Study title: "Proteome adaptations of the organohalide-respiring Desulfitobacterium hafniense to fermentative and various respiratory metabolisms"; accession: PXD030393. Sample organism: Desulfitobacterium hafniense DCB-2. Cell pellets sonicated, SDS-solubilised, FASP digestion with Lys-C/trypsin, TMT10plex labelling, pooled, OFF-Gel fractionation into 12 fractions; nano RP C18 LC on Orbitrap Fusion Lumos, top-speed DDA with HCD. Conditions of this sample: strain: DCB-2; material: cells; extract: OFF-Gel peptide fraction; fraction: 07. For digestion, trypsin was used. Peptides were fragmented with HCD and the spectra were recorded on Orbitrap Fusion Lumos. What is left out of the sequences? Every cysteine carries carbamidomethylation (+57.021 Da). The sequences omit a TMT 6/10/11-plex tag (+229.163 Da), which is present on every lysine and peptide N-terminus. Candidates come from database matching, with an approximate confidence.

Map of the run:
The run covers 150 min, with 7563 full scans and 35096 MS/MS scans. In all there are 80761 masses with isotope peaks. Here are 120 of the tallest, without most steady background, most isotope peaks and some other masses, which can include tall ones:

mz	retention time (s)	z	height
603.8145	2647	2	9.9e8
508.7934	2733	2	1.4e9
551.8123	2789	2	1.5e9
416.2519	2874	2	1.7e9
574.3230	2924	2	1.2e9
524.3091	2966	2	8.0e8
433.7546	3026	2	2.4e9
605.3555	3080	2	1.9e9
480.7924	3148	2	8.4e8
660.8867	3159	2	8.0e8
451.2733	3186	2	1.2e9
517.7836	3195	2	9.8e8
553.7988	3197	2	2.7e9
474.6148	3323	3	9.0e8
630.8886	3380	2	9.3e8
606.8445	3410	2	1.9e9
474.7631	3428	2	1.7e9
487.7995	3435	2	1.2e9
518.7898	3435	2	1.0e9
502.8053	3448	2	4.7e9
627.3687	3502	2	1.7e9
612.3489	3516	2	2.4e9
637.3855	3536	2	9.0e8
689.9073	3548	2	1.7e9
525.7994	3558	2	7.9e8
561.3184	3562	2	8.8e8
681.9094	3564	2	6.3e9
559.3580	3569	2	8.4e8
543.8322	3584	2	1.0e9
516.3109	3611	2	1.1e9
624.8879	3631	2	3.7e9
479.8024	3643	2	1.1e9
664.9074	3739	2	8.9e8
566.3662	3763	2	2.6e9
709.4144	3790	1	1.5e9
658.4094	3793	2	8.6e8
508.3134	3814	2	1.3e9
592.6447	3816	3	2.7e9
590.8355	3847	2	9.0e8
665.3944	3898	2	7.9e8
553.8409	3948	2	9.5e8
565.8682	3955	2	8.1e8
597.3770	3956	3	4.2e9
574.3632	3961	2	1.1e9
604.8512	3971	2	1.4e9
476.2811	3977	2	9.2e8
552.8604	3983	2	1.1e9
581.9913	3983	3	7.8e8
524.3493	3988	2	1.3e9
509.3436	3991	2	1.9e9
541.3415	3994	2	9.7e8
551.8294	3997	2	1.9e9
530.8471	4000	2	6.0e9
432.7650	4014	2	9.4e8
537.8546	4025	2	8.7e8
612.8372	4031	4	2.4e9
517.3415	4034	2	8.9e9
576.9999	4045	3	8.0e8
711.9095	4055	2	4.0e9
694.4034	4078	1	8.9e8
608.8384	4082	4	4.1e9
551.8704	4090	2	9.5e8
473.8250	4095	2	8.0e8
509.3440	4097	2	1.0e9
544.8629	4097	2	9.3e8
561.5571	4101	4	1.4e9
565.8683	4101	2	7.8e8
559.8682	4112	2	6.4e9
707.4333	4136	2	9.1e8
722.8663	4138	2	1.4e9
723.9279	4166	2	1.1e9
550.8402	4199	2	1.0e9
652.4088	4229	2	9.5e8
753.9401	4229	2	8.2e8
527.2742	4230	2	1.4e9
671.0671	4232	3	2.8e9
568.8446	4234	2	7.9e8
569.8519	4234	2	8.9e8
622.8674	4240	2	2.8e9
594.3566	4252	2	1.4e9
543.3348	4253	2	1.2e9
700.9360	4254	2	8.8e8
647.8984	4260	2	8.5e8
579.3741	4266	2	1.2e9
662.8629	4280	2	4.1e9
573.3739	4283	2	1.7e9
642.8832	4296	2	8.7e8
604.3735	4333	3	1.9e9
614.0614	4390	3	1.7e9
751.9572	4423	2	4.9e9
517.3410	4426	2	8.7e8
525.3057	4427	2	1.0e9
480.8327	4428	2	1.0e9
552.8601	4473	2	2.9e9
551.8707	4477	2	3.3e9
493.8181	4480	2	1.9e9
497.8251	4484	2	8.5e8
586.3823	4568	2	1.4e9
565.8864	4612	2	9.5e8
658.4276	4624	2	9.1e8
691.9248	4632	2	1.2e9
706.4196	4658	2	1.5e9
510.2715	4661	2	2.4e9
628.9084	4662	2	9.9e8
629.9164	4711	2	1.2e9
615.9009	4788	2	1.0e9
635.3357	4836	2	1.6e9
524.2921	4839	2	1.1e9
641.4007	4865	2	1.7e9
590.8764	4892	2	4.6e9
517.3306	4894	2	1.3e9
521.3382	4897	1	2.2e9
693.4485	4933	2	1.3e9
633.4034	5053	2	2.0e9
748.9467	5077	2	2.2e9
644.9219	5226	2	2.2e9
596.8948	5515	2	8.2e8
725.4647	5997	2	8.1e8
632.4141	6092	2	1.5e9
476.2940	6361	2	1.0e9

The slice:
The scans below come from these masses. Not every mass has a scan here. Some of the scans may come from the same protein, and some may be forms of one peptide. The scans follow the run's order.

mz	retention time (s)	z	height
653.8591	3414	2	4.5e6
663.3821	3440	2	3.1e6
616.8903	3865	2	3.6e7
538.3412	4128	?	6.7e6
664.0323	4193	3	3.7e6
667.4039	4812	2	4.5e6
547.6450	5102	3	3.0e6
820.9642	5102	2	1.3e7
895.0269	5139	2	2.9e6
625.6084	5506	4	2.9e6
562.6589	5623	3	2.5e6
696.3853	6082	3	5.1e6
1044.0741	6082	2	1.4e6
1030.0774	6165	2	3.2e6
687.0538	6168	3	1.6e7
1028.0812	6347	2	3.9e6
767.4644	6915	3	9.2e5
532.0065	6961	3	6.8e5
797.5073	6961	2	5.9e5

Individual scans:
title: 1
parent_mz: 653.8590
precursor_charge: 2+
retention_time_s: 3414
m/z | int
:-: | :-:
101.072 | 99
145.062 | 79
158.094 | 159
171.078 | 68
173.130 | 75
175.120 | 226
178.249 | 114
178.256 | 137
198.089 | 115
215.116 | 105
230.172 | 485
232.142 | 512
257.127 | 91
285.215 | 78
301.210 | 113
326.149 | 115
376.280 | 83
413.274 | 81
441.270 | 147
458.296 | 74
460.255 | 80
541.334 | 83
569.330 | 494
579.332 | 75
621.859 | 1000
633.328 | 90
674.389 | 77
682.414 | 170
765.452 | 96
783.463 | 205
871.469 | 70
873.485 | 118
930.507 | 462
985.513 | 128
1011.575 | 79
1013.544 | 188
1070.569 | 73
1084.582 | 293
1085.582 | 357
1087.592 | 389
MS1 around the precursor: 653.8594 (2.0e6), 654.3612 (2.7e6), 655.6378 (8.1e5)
Plausible peptides:
1. M[Oxidation]GAQITVEGR (confident)
Annotated peaks:
- Q immonium, 101.072
- y1-NH3+, 158.094
- y1+, 175.120
- y2-NH3+, 215.116
- tag ion, 230.172
- y2+, 232.142
- internal GAQ, 257.127
- b3-CH4SO+, 441.270
- y4+, 460.255
- b4-CH4SO+, 569.330
- p-CH4SO++, 621.859
- b4+, 633.328
- y6+, 674.389
- b5-CH4SO+, 682.414
- b6-CH4SO+, 783.463
- y8+, 873.485
- y9+, 930.507
- b8-CH4SO+, 1011.575

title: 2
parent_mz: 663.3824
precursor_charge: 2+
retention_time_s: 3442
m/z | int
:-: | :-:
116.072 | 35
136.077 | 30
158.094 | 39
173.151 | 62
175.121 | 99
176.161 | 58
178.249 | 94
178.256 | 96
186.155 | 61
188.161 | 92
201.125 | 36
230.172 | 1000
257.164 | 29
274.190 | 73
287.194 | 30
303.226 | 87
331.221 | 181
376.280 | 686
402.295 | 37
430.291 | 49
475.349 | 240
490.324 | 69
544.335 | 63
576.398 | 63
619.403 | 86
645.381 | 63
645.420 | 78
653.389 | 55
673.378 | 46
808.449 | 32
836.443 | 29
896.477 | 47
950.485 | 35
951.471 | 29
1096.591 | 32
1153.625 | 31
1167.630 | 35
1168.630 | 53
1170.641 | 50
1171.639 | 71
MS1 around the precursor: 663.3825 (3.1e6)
Plausible peptides:
1. TVNEYNK (confident)
Annotated peaks:
- Y immonium, 136.077
- tag ion, 230.172
- a1+, 303.226
- b1+, 331.221
- y1+, 376.280
- a2+, 402.295
- b2+, 430.291
- y2+, 490.324
- b3+, 544.335
- a4+, 645.381
- y3+, 653.389
- b4+, 673.378
- a5+, 808.449
- b5+, 836.443
- y5+, 896.477
- b6+, 950.485

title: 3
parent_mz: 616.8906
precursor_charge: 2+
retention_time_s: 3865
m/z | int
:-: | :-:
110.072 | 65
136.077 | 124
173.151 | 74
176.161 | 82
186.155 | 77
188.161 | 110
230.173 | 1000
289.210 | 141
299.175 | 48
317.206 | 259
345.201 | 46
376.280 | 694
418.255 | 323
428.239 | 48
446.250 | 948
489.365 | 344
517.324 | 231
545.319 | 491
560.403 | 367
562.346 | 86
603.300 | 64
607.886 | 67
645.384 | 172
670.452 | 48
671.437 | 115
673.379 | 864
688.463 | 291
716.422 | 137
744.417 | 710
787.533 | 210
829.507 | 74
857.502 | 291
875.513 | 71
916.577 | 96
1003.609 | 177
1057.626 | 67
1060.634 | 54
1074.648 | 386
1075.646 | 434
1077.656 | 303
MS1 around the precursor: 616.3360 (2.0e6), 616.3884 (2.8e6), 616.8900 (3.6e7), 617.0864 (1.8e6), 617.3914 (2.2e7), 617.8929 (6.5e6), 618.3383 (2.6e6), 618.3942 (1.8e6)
Plausible peptides:
1. SEVQAIK (confident)
Annotated peaks:
- tag ion, 230.173
- a1+, 289.210
- internal VQA, 299.175
- b1+, 317.206
- y1+, 376.280
- a2+, 418.255
- b2-H2O+, 428.239
- b2+, 446.250
- y2+, 489.365
- a3+, 517.324
- b3+, 545.319
- y3+, 560.403
- p-H2O++, 607.886
- a4+, 645.384
- y4-H2O+, 670.452
- y4-NH3+, 671.437
- b4+, 673.379
- y4+, 688.463
- a5+, 716.422
- b5+, 744.417
- y5+, 787.533
- a6+, 829.507
- b6+, 857.502
- y6+, 916.577

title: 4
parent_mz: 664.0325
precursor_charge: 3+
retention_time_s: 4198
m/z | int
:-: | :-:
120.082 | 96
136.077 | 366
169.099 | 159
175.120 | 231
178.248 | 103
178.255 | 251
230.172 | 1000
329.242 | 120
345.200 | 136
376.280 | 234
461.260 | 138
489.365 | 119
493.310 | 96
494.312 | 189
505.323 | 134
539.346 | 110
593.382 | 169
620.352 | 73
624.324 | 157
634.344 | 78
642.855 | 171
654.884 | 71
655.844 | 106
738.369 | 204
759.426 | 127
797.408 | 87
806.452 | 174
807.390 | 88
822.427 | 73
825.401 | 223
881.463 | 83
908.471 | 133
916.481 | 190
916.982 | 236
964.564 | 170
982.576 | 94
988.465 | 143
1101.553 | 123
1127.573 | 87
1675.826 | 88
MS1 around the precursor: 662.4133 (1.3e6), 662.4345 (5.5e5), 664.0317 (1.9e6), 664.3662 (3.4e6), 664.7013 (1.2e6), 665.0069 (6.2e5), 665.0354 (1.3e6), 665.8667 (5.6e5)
Plausible peptides:
1. GSSYNSYLIRDEK (confident)
Annotated peaks:
- Y immonium, 136.077
- tag ion, 230.172
- y1+, 376.280
- b3+, 461.260
- y2+, 505.323
- y3+, 620.352
- b4+, 624.324
- b5+, 738.369
- y4-NH3+, 759.426
- a6+, 797.408
- b6-H2O+, 807.390
- b6+, 825.401
- b7+, 988.465
- b8+, 1101.553

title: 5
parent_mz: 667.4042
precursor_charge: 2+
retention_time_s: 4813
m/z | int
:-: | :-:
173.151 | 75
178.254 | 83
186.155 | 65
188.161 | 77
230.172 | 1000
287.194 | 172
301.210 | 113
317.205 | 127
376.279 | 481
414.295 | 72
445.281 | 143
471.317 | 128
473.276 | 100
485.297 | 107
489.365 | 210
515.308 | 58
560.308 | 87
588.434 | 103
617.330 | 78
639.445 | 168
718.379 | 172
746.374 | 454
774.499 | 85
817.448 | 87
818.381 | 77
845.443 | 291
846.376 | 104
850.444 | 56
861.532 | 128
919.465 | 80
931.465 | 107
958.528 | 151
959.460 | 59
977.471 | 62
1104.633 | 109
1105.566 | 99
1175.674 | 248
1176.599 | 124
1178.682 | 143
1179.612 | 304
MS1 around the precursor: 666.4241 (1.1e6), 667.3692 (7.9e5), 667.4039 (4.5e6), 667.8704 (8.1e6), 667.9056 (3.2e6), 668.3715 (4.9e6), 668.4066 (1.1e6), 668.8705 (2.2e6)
Plausible peptides:
1. GWSGEVIK (confident)
Annotated peaks:
- tag ion, 230.172
- b1+, 287.194
- y1+, 376.279
- a2+, 445.281
- b2+, 473.276
- y2+, 489.365
- y7-H2O++, 515.308
- b3+, 560.308
- y3+, 588.434
- b4+, 617.330
- a5+, 718.379
- b5+, 746.374
- y5+, 774.499
- a6+, 817.448
- b6+, 845.443
- y6+, 861.532
- b7+, 958.528

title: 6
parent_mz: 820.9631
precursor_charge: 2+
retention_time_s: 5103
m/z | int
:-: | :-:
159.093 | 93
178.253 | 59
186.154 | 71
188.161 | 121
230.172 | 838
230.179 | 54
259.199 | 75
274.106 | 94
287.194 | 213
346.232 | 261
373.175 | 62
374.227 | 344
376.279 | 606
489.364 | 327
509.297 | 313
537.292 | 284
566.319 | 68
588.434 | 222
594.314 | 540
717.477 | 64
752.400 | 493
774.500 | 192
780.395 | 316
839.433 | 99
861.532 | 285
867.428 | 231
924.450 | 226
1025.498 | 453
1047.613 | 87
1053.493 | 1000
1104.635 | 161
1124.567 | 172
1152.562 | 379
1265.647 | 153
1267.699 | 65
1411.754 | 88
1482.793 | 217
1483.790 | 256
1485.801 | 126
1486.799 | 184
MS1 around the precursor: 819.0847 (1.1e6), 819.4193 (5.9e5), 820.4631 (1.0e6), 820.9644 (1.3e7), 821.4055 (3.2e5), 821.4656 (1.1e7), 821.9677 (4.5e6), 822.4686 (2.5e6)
Compared with scan 5, the neutral mass is about 307.12 Da heavier. Shared peaks include scan 5's b1+, y1+, y2+, y3+, y5+ and y6+. Shifted by that mass: scan 5's b2+ to 780.395 (b5+ here), b3+ to 867.428 (b6+ here), b4+ to 924.450 (b7+ here), b5+ to 1053.493 (b8+ here), b6+ to 1152.562 (b9+ here).
Plausible peptides:
1. GSYGWSGEVIK (confident)
Annotated peaks:
- W immonium, 159.093
- tag ion, 230.172
- a1+, 259.199
- internal SGE, 274.106
- b1+, 287.194
- a2+, 346.232
- internal SGEV, 373.175
- b2+, 374.227
- y1+, 376.279
- y2+, 489.364
- a3+, 509.297
- b3+, 537.292
- a4+, 566.319
- y3+, 588.434
- b4+, 594.314
- y4+, 717.477
- a5+, 752.400
- y5+, 774.500
- b5+, 780.395
- a6+, 839.433
- y6+, 861.532
- b6+, 867.428
- b7+, 924.450
- a8+, 1025.498
- y7+, 1047.613
- b8+, 1053.493
- y8+, 1104.635
- a9+, 1124.567
- b9+, 1152.562
- b10+, 1265.647
- y9+, 1267.699

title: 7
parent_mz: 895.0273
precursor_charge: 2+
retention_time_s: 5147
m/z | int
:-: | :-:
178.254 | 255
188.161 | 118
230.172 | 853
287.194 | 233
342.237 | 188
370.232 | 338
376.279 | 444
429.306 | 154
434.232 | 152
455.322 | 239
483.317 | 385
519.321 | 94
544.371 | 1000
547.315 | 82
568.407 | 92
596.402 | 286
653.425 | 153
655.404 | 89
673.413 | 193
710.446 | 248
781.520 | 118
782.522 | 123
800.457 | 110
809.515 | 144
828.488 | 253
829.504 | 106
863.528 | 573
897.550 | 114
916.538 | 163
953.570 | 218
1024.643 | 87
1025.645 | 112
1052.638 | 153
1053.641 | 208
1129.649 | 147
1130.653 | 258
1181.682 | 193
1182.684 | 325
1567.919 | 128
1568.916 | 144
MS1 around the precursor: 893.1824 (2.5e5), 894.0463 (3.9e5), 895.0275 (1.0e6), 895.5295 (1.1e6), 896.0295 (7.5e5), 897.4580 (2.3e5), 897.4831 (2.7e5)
Plausible peptides:
1. GM[Oxidation]LLGGVSGVEPAK (confident)
Annotated peaks:
- tag ion, 230.172
- b1+, 287.194
- b2-CH4SO+, 370.232
- y1+, 376.279
- y2-H2O+, 429.306
- b2+, 434.232
- b3-CH4SO+, 483.317
- a3+, 519.321
- y3+, 544.371
- b3+, 547.315
- b4-CH4SO+, 596.402
- b5-CH4SO+, 653.425
- y4-H2O+, 655.404
- y4+, 673.413
- b6-CH4SO+, 710.446
- b7-CH4SO+, 809.515
- y6+, 829.504
- y7+, 916.538
- b9-CH4SO+, 953.570
- b10-CH4SO+, 1052.638
- y10+, 1129.649
- b11-CH4SO+, 1181.682

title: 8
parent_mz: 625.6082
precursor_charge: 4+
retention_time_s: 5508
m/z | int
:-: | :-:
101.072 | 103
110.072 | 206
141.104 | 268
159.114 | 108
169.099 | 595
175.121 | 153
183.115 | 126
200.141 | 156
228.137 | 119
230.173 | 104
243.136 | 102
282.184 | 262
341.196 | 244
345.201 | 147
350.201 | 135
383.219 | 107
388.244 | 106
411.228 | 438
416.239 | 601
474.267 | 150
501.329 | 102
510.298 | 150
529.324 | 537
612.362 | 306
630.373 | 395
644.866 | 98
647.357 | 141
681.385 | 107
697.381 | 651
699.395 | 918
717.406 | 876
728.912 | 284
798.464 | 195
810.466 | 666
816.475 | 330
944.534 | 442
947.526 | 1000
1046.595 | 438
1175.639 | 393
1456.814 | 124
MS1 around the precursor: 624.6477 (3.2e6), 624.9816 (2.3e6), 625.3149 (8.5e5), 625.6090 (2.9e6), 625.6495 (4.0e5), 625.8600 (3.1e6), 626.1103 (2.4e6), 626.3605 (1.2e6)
Plausible peptides:
1. DAITSVQVPAIEVHLSNIHAR (confident)
Annotated peaks:
- Q immonium, 101.072
- H immonium, 110.072
- internal PA-CO, 141.104
- internal PA, 169.099
- y1+, 175.121
- internal VQ-CO, 200.141
- internal VQ, 228.137
- tag ion, 230.173
- internal IE, 243.136
- internal PAI, 282.184
- b1+, 345.201
- y3+, 383.219
- a2+, 388.244
- internal PAIE, 411.228
- b2+, 416.239
- y8++, 474.267
- a3+, 501.329
- internal PAIEV, 510.298
- b3+, 529.324
- b4-H2O+, 612.362
- b4+, 630.373
- y11++, 644.866
- internal PAIEVH, 647.357
- y6+, 697.381
- b5-H2O+, 699.395
- b5+, 717.406
- y13++, 728.912
- b6-H2O+, 798.464
- y7+, 810.466
- b6+, 816.475
- b7+, 944.534
- y8+, 947.526
- y9+, 1046.595
- y10+, 1175.639
- y13+, 1456.814

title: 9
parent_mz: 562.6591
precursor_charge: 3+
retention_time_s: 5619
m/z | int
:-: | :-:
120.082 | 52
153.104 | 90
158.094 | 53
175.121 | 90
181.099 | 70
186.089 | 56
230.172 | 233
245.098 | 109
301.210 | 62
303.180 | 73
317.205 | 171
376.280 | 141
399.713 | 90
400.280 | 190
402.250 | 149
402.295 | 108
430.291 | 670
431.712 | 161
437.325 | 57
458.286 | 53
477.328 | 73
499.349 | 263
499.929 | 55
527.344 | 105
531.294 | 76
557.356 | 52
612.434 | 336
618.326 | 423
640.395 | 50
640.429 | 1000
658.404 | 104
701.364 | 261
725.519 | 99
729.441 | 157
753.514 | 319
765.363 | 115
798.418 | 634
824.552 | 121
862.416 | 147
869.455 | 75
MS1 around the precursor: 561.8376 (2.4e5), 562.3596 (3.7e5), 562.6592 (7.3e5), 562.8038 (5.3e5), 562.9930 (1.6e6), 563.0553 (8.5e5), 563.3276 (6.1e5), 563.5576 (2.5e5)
Plausible peptides:
1. SLPLLAPM[Oxidation]SEVAGR (confident)
Annotated peaks:
- y1-NH3+, 158.094
- y1+, 175.121
- tag ion, 230.172
- internal PM[Oxidation], 245.098
- y3+, 303.180
- b1+, 317.205
- y8-CH4SO++, 399.713
- y4+, 402.250
- a2+, 402.295
- b2+, 430.291
- y8++, 431.712
- a3+, 499.349
- b3+, 527.344
- y5+, 531.294
- a4+, 612.434
- y6+, 618.326
- b4+, 640.429
- y7-CH4SO+, 701.364
- a5+, 725.519
- b5+, 753.514
- y7+, 765.363
- y8-CH4SO+, 798.418
- b6+, 824.552
- y8+, 862.416
- y9-CH4SO+, 869.455

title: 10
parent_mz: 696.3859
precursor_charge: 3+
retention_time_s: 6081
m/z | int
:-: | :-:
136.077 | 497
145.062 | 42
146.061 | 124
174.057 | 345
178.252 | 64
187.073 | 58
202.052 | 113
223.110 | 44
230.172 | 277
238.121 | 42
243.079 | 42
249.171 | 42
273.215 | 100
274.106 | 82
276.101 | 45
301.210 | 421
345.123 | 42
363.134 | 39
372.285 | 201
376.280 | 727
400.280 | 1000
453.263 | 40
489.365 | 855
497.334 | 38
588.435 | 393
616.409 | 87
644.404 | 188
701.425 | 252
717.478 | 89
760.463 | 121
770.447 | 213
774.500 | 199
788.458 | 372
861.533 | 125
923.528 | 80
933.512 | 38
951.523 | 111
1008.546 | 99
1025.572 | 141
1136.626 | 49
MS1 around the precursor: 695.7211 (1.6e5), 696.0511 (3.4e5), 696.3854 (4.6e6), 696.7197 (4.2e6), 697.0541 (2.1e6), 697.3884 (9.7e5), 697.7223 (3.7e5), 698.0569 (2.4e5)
Compared with scan 6, the neutral mass is about 446.22 Da heavier. Shared peaks include scan 6's y1+, y2+, y3+, y4+, y5+ and y6+.
Plausible peptides:
1. AVPFGSYGW[Dioxidation]SGEVIK (probable)
Annotated peaks:
- Y immonium, 136.077
- internal GS, 145.062
- internal GE, 187.073
- tag ion, 230.172
- a1+, 273.215
- internal SGE, 274.106
- internal GW[Dioxidation], 276.101
- b1+, 301.210
- internal GW[Dioxidation]S-H2O, 345.123
- internal GW[Dioxidation]S, 363.134
- a2+, 372.285
- y1+, 376.280
- b2+, 400.280
- y2+, 489.365
- b3+, 497.334
- y3+, 588.435
- a4+, 616.409
- b4+, 644.404
- b5+, 701.425
- y4+, 717.478
- a6+, 760.463
- b6-H2O+, 770.447
- y5+, 774.500
- b6+, 788.458
- y6+, 861.533
- a7+, 923.528
- b7-H2O+, 933.512
- b7+, 951.523
- b8+, 1008.546
- y8+, 1136.626

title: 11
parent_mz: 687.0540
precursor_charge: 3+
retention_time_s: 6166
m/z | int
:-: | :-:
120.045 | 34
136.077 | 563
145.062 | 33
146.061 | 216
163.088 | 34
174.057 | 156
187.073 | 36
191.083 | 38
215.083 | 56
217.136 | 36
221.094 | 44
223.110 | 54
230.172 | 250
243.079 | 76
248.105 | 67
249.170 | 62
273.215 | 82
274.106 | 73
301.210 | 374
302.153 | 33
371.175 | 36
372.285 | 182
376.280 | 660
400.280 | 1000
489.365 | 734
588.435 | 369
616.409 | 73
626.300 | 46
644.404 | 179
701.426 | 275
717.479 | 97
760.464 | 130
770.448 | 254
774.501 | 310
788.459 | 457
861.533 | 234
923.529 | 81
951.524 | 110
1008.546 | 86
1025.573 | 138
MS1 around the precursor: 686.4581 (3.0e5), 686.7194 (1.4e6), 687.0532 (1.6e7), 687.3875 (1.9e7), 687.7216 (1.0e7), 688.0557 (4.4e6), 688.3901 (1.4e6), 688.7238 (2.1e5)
Compared with scan 10, the neutral mass is about 28.00 Da lighter. The peaks in common include that scan's b7+, b8+, y1+, y2+, y3+, y4+, y5+ and y6+.
Plausible peptides:
1. AVPFGSYGW[Trp->Kynurenin]SGEVIK (probable)
Annotated peaks:
- Y immonium, 136.077
- internal GS, 145.062
- internal GE, 187.073
- internal YG, 221.094
- tag ion, 230.172
- internal GW[Trp->Kynurenin], 248.105
- a1+, 273.215
- internal SGE, 274.106
- b1+, 301.210
- internal PFG, 302.153
- a2+, 372.285
- y1+, 376.280
- b2+, 400.280
- y2+, 489.365
- y3+, 588.435
- a4+, 616.409
- b4+, 644.404
- b5+, 701.426
- y4+, 717.479
- a6+, 760.464
- b6-H2O+, 770.448
- y5+, 774.501
- b6+, 788.459
- y6+, 861.533
- a7+, 923.529
- b7+, 951.524
- b8+, 1008.546

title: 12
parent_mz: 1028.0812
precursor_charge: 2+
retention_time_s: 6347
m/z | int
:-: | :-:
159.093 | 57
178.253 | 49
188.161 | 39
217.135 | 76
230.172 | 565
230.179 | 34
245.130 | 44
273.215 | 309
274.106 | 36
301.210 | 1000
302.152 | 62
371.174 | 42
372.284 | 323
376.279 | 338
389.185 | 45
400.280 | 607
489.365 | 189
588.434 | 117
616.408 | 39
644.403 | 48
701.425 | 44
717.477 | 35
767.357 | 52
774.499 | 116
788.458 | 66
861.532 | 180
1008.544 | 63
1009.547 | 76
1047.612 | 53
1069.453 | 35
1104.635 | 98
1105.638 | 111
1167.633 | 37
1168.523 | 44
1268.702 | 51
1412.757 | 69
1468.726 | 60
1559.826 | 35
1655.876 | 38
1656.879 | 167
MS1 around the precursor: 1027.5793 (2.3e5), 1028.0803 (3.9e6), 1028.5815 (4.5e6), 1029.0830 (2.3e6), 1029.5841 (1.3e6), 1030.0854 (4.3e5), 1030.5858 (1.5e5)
Against scan 11, the neutral mass is about 3.99 Da lighter. The peaks in common include scan 11's b6+, b8+, y1+, y2+, y3+, y4+, y5+ and y6+.
Plausible peptides:
1. AVPFGSYGWSGEVIK (confident)
Annotated peaks:
- W immonium, 159.093
- internal PF-CO, 217.135
- tag ion, 230.172
- internal PF, 245.130
- a1+, 273.215
- internal SGE, 274.106
- b1+, 301.210
- internal PFG, 302.152
- a2+, 372.284
- y1+, 376.279
- internal PFGS, 389.185
- b2+, 400.280
- y2+, 489.365
- y3+, 588.434
- a4+, 616.408
- b4+, 644.403
- b5+, 701.425
- y4+, 717.477
- y5+, 774.499
- b6+, 788.458
- y6+, 861.532
- b8+, 1008.544
- b8+ isotope, 1009.547
- y7+, 1047.612
- y8+, 1104.635
- y8+ isotope, 1105.638
- y13+, 1655.876

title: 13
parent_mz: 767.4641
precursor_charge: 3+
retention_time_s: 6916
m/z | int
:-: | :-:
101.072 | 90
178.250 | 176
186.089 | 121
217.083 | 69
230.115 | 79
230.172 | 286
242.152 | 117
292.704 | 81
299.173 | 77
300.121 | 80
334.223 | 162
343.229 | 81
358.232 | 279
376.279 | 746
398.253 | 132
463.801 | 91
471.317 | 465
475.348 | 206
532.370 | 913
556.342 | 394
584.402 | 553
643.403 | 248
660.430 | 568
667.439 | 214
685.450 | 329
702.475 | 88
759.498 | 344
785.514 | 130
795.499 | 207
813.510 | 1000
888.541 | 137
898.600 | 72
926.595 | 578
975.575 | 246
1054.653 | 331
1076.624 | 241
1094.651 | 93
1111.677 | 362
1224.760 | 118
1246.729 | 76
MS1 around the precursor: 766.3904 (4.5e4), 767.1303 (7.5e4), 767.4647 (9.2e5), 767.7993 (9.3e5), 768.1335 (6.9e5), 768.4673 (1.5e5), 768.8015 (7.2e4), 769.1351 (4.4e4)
Plausible peptides:
1. QILTQLQGLTSEVQGVK (confident)
Annotated peaks:
- Q immonium, 101.072
- internal QG, 186.089
- internal SE, 217.083
- internal TQ, 230.115
- tag ion, 230.172
- internal QL, 242.152
- internal LQG, 299.173
- b1+, 358.232
- y1+, 376.279
- b2+, 471.317
- y2+, 475.348
- y3+, 532.370
- b3+, 584.402
- y4-NH3+, 643.403
- y4+, 660.430
- b4-H2O+, 667.439
- b4+, 685.450
- y5+, 759.498
- a5+, 785.514
- b5-H2O+, 795.499
- b5+, 813.510
- y6+, 888.541
- a6+, 898.600
- b6+, 926.595
- y7+, 975.575
- b7+, 1054.653
- y8+, 1076.624
- b8-NH3+, 1094.651
- b8+, 1111.677
- b9+, 1224.760
- y10+, 1246.729

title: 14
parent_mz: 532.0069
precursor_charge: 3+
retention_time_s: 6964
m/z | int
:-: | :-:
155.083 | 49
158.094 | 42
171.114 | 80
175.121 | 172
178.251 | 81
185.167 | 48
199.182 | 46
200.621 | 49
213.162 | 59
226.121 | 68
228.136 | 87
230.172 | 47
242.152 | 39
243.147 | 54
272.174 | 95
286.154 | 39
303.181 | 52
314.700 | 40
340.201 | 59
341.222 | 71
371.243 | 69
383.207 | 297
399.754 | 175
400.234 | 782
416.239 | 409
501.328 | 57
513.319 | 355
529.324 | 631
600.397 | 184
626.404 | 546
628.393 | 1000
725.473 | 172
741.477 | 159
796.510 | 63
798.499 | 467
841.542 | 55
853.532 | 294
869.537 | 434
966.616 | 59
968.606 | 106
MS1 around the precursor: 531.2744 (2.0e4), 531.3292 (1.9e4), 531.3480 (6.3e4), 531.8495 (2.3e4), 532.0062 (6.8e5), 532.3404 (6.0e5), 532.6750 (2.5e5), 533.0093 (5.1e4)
Plausible peptides:
1. ADLVIGAVLIPGAR (confident)
Annotated peaks:
- internal PG, 155.083
- y1-NH3+, 158.094
- internal IG, 171.114
- y1+, 175.121
- internal LV-CO, 185.167
- y4++, 200.621
- internal LV, 213.162
- internal PGA, 226.121
- internal GAV, 228.136
- tag ion, 230.172
- internal IGA, 242.152
- y3-NH3+, 286.154
- y3+, 303.181
- internal VIGA, 341.222
- y4-NH3+, 383.207
- y4+, 400.234
- b2+, 416.239
- a3+, 501.328
- y5+, 513.319
- b3+, 529.324
- a4+, 600.397
- y6+, 626.404
- b4+, 628.393
- y7+, 725.473
- b5+, 741.477
- y8+, 796.510
- b6+, 798.499
- a7+, 841.542
- y9+, 853.532
- b7+, 869.537
- y10+, 966.616
- b8+, 968.606

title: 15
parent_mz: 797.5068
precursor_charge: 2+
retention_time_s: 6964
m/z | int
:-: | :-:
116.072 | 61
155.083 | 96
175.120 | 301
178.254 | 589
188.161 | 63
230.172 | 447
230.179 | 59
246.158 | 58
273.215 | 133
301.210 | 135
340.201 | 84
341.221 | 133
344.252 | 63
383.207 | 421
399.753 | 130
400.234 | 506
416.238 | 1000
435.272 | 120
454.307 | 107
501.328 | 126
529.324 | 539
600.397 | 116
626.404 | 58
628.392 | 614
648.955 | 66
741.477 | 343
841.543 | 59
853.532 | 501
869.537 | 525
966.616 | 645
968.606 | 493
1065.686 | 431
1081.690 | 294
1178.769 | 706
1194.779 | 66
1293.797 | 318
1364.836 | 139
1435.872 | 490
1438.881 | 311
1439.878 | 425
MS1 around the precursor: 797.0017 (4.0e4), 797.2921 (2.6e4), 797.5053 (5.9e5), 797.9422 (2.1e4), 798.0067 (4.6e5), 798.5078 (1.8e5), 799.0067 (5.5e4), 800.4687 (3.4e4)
The same neutral mass as scan 14, at another charge and at about the same time. Shared peaks include scan 14's b5+, b7+, b8+, y1+, y4+, y6+, y9+ and y10+.
Plausible peptides:
1. ADLVIGAVLIPGAR (confident)
Annotated peaks:
- internal PG, 155.083
- y1+, 175.120
- tag ion, 230.172
- y2+, 246.158
- a1+, 273.215
- b1+, 301.210
- internal VIGA, 341.221
- y4-NH3+, 383.207
- y4+, 400.234
- b2+, 416.238
- a3+, 501.328
- b3+, 529.324
- a4+, 600.397
- y6+, 626.404
- b4+, 628.392
- b5+, 741.477
- a7+, 841.543
- y9+, 853.532
- b7+, 869.537
- y10+, 966.616
- b8+, 968.606
- y11+, 1065.686
- b9+, 1081.690
- y12+, 1178.769
- b10+, 1194.779
- y13+, 1293.797

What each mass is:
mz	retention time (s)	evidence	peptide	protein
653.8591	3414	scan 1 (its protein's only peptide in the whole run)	M[Oxidation]GAQITVEGR	murA (rests on one peptide)
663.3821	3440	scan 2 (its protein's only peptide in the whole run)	TVNEYNK	Fumarate reductase/succinate dehydrogenase flavoprotein domain protein (B8G0N1) (rests on one peptide)
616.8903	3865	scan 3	SEVQAIK	Uncharacterized protein (B8FY40)
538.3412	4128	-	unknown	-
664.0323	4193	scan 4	GSSYNSYLIRDEK	Beta-lactamase domain protein (B8G130)
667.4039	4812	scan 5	GWSGEVIK	Beta-lactamase domain protein (B8G130)
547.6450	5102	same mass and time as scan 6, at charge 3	GSYGWSGEVIK	Beta-lactamase domain protein (B8G130)
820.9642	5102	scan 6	GSYGWSGEVIK	Beta-lactamase domain protein (B8G130)
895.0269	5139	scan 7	GM[Oxidation]LLGGVSGVEPAK	Alanine dehydrogenase (B8FRW7)
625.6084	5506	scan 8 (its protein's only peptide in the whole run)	DAITSVQVPAIEVHLSNIHAR	aroQ (rests on one peptide)
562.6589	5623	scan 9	SLPLLAPM[Oxidation]SEVAGR	Alanine dehydrogenase (B8FRW7)
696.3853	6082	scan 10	AVPFGSYGW[Dioxidation]SGEVIK	Beta-lactamase domain protein (B8G130)
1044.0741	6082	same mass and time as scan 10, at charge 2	AVPFGSYGW[Dioxidation]SGEVIK	Beta-lactamase domain protein (B8G130)
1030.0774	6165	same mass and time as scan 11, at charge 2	AVPFGSYGW[Trp->Kynurenin]SGEVIK	Beta-lactamase domain protein (B8G130)
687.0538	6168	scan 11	AVPFGSYGW[Trp->Kynurenin]SGEVIK	Beta-lactamase domain protein (B8G130)
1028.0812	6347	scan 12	AVPFGSYGWSGEVIK	Beta-lactamase domain protein (B8G130)
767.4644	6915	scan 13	QILTQLQGLTSEVQGVK	Uncharacterized protein (B8FY40)
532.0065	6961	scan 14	ADLVIGAVLIPGAR	Alanine dehydrogenase (B8FRW7)
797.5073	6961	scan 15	ADLVIGAVLIPGAR	Alanine dehydrogenase (B8FRW7)

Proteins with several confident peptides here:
- Scans 3 and 13: 2 peptides of Uncharacterized protein (Dhaf_0076, B8FY40). These scans cover residues 8-24 and 70-76 of its 133 residues.
- Scans 4, 5, 6, 10, 11 and 12: 4 peptides of Beta-lactamase domain protein (Dhaf_1187, B8G130). These scans cover residues 32-44 and 338-352 of its 396 residues.
- Scans 7, 9, 14 and 15: 3 peptides of Alanine dehydrogenase (Dhaf_2068, B8FRW7). These scans cover residues 126-139, 157-170 and 232-245 of its 371 residues.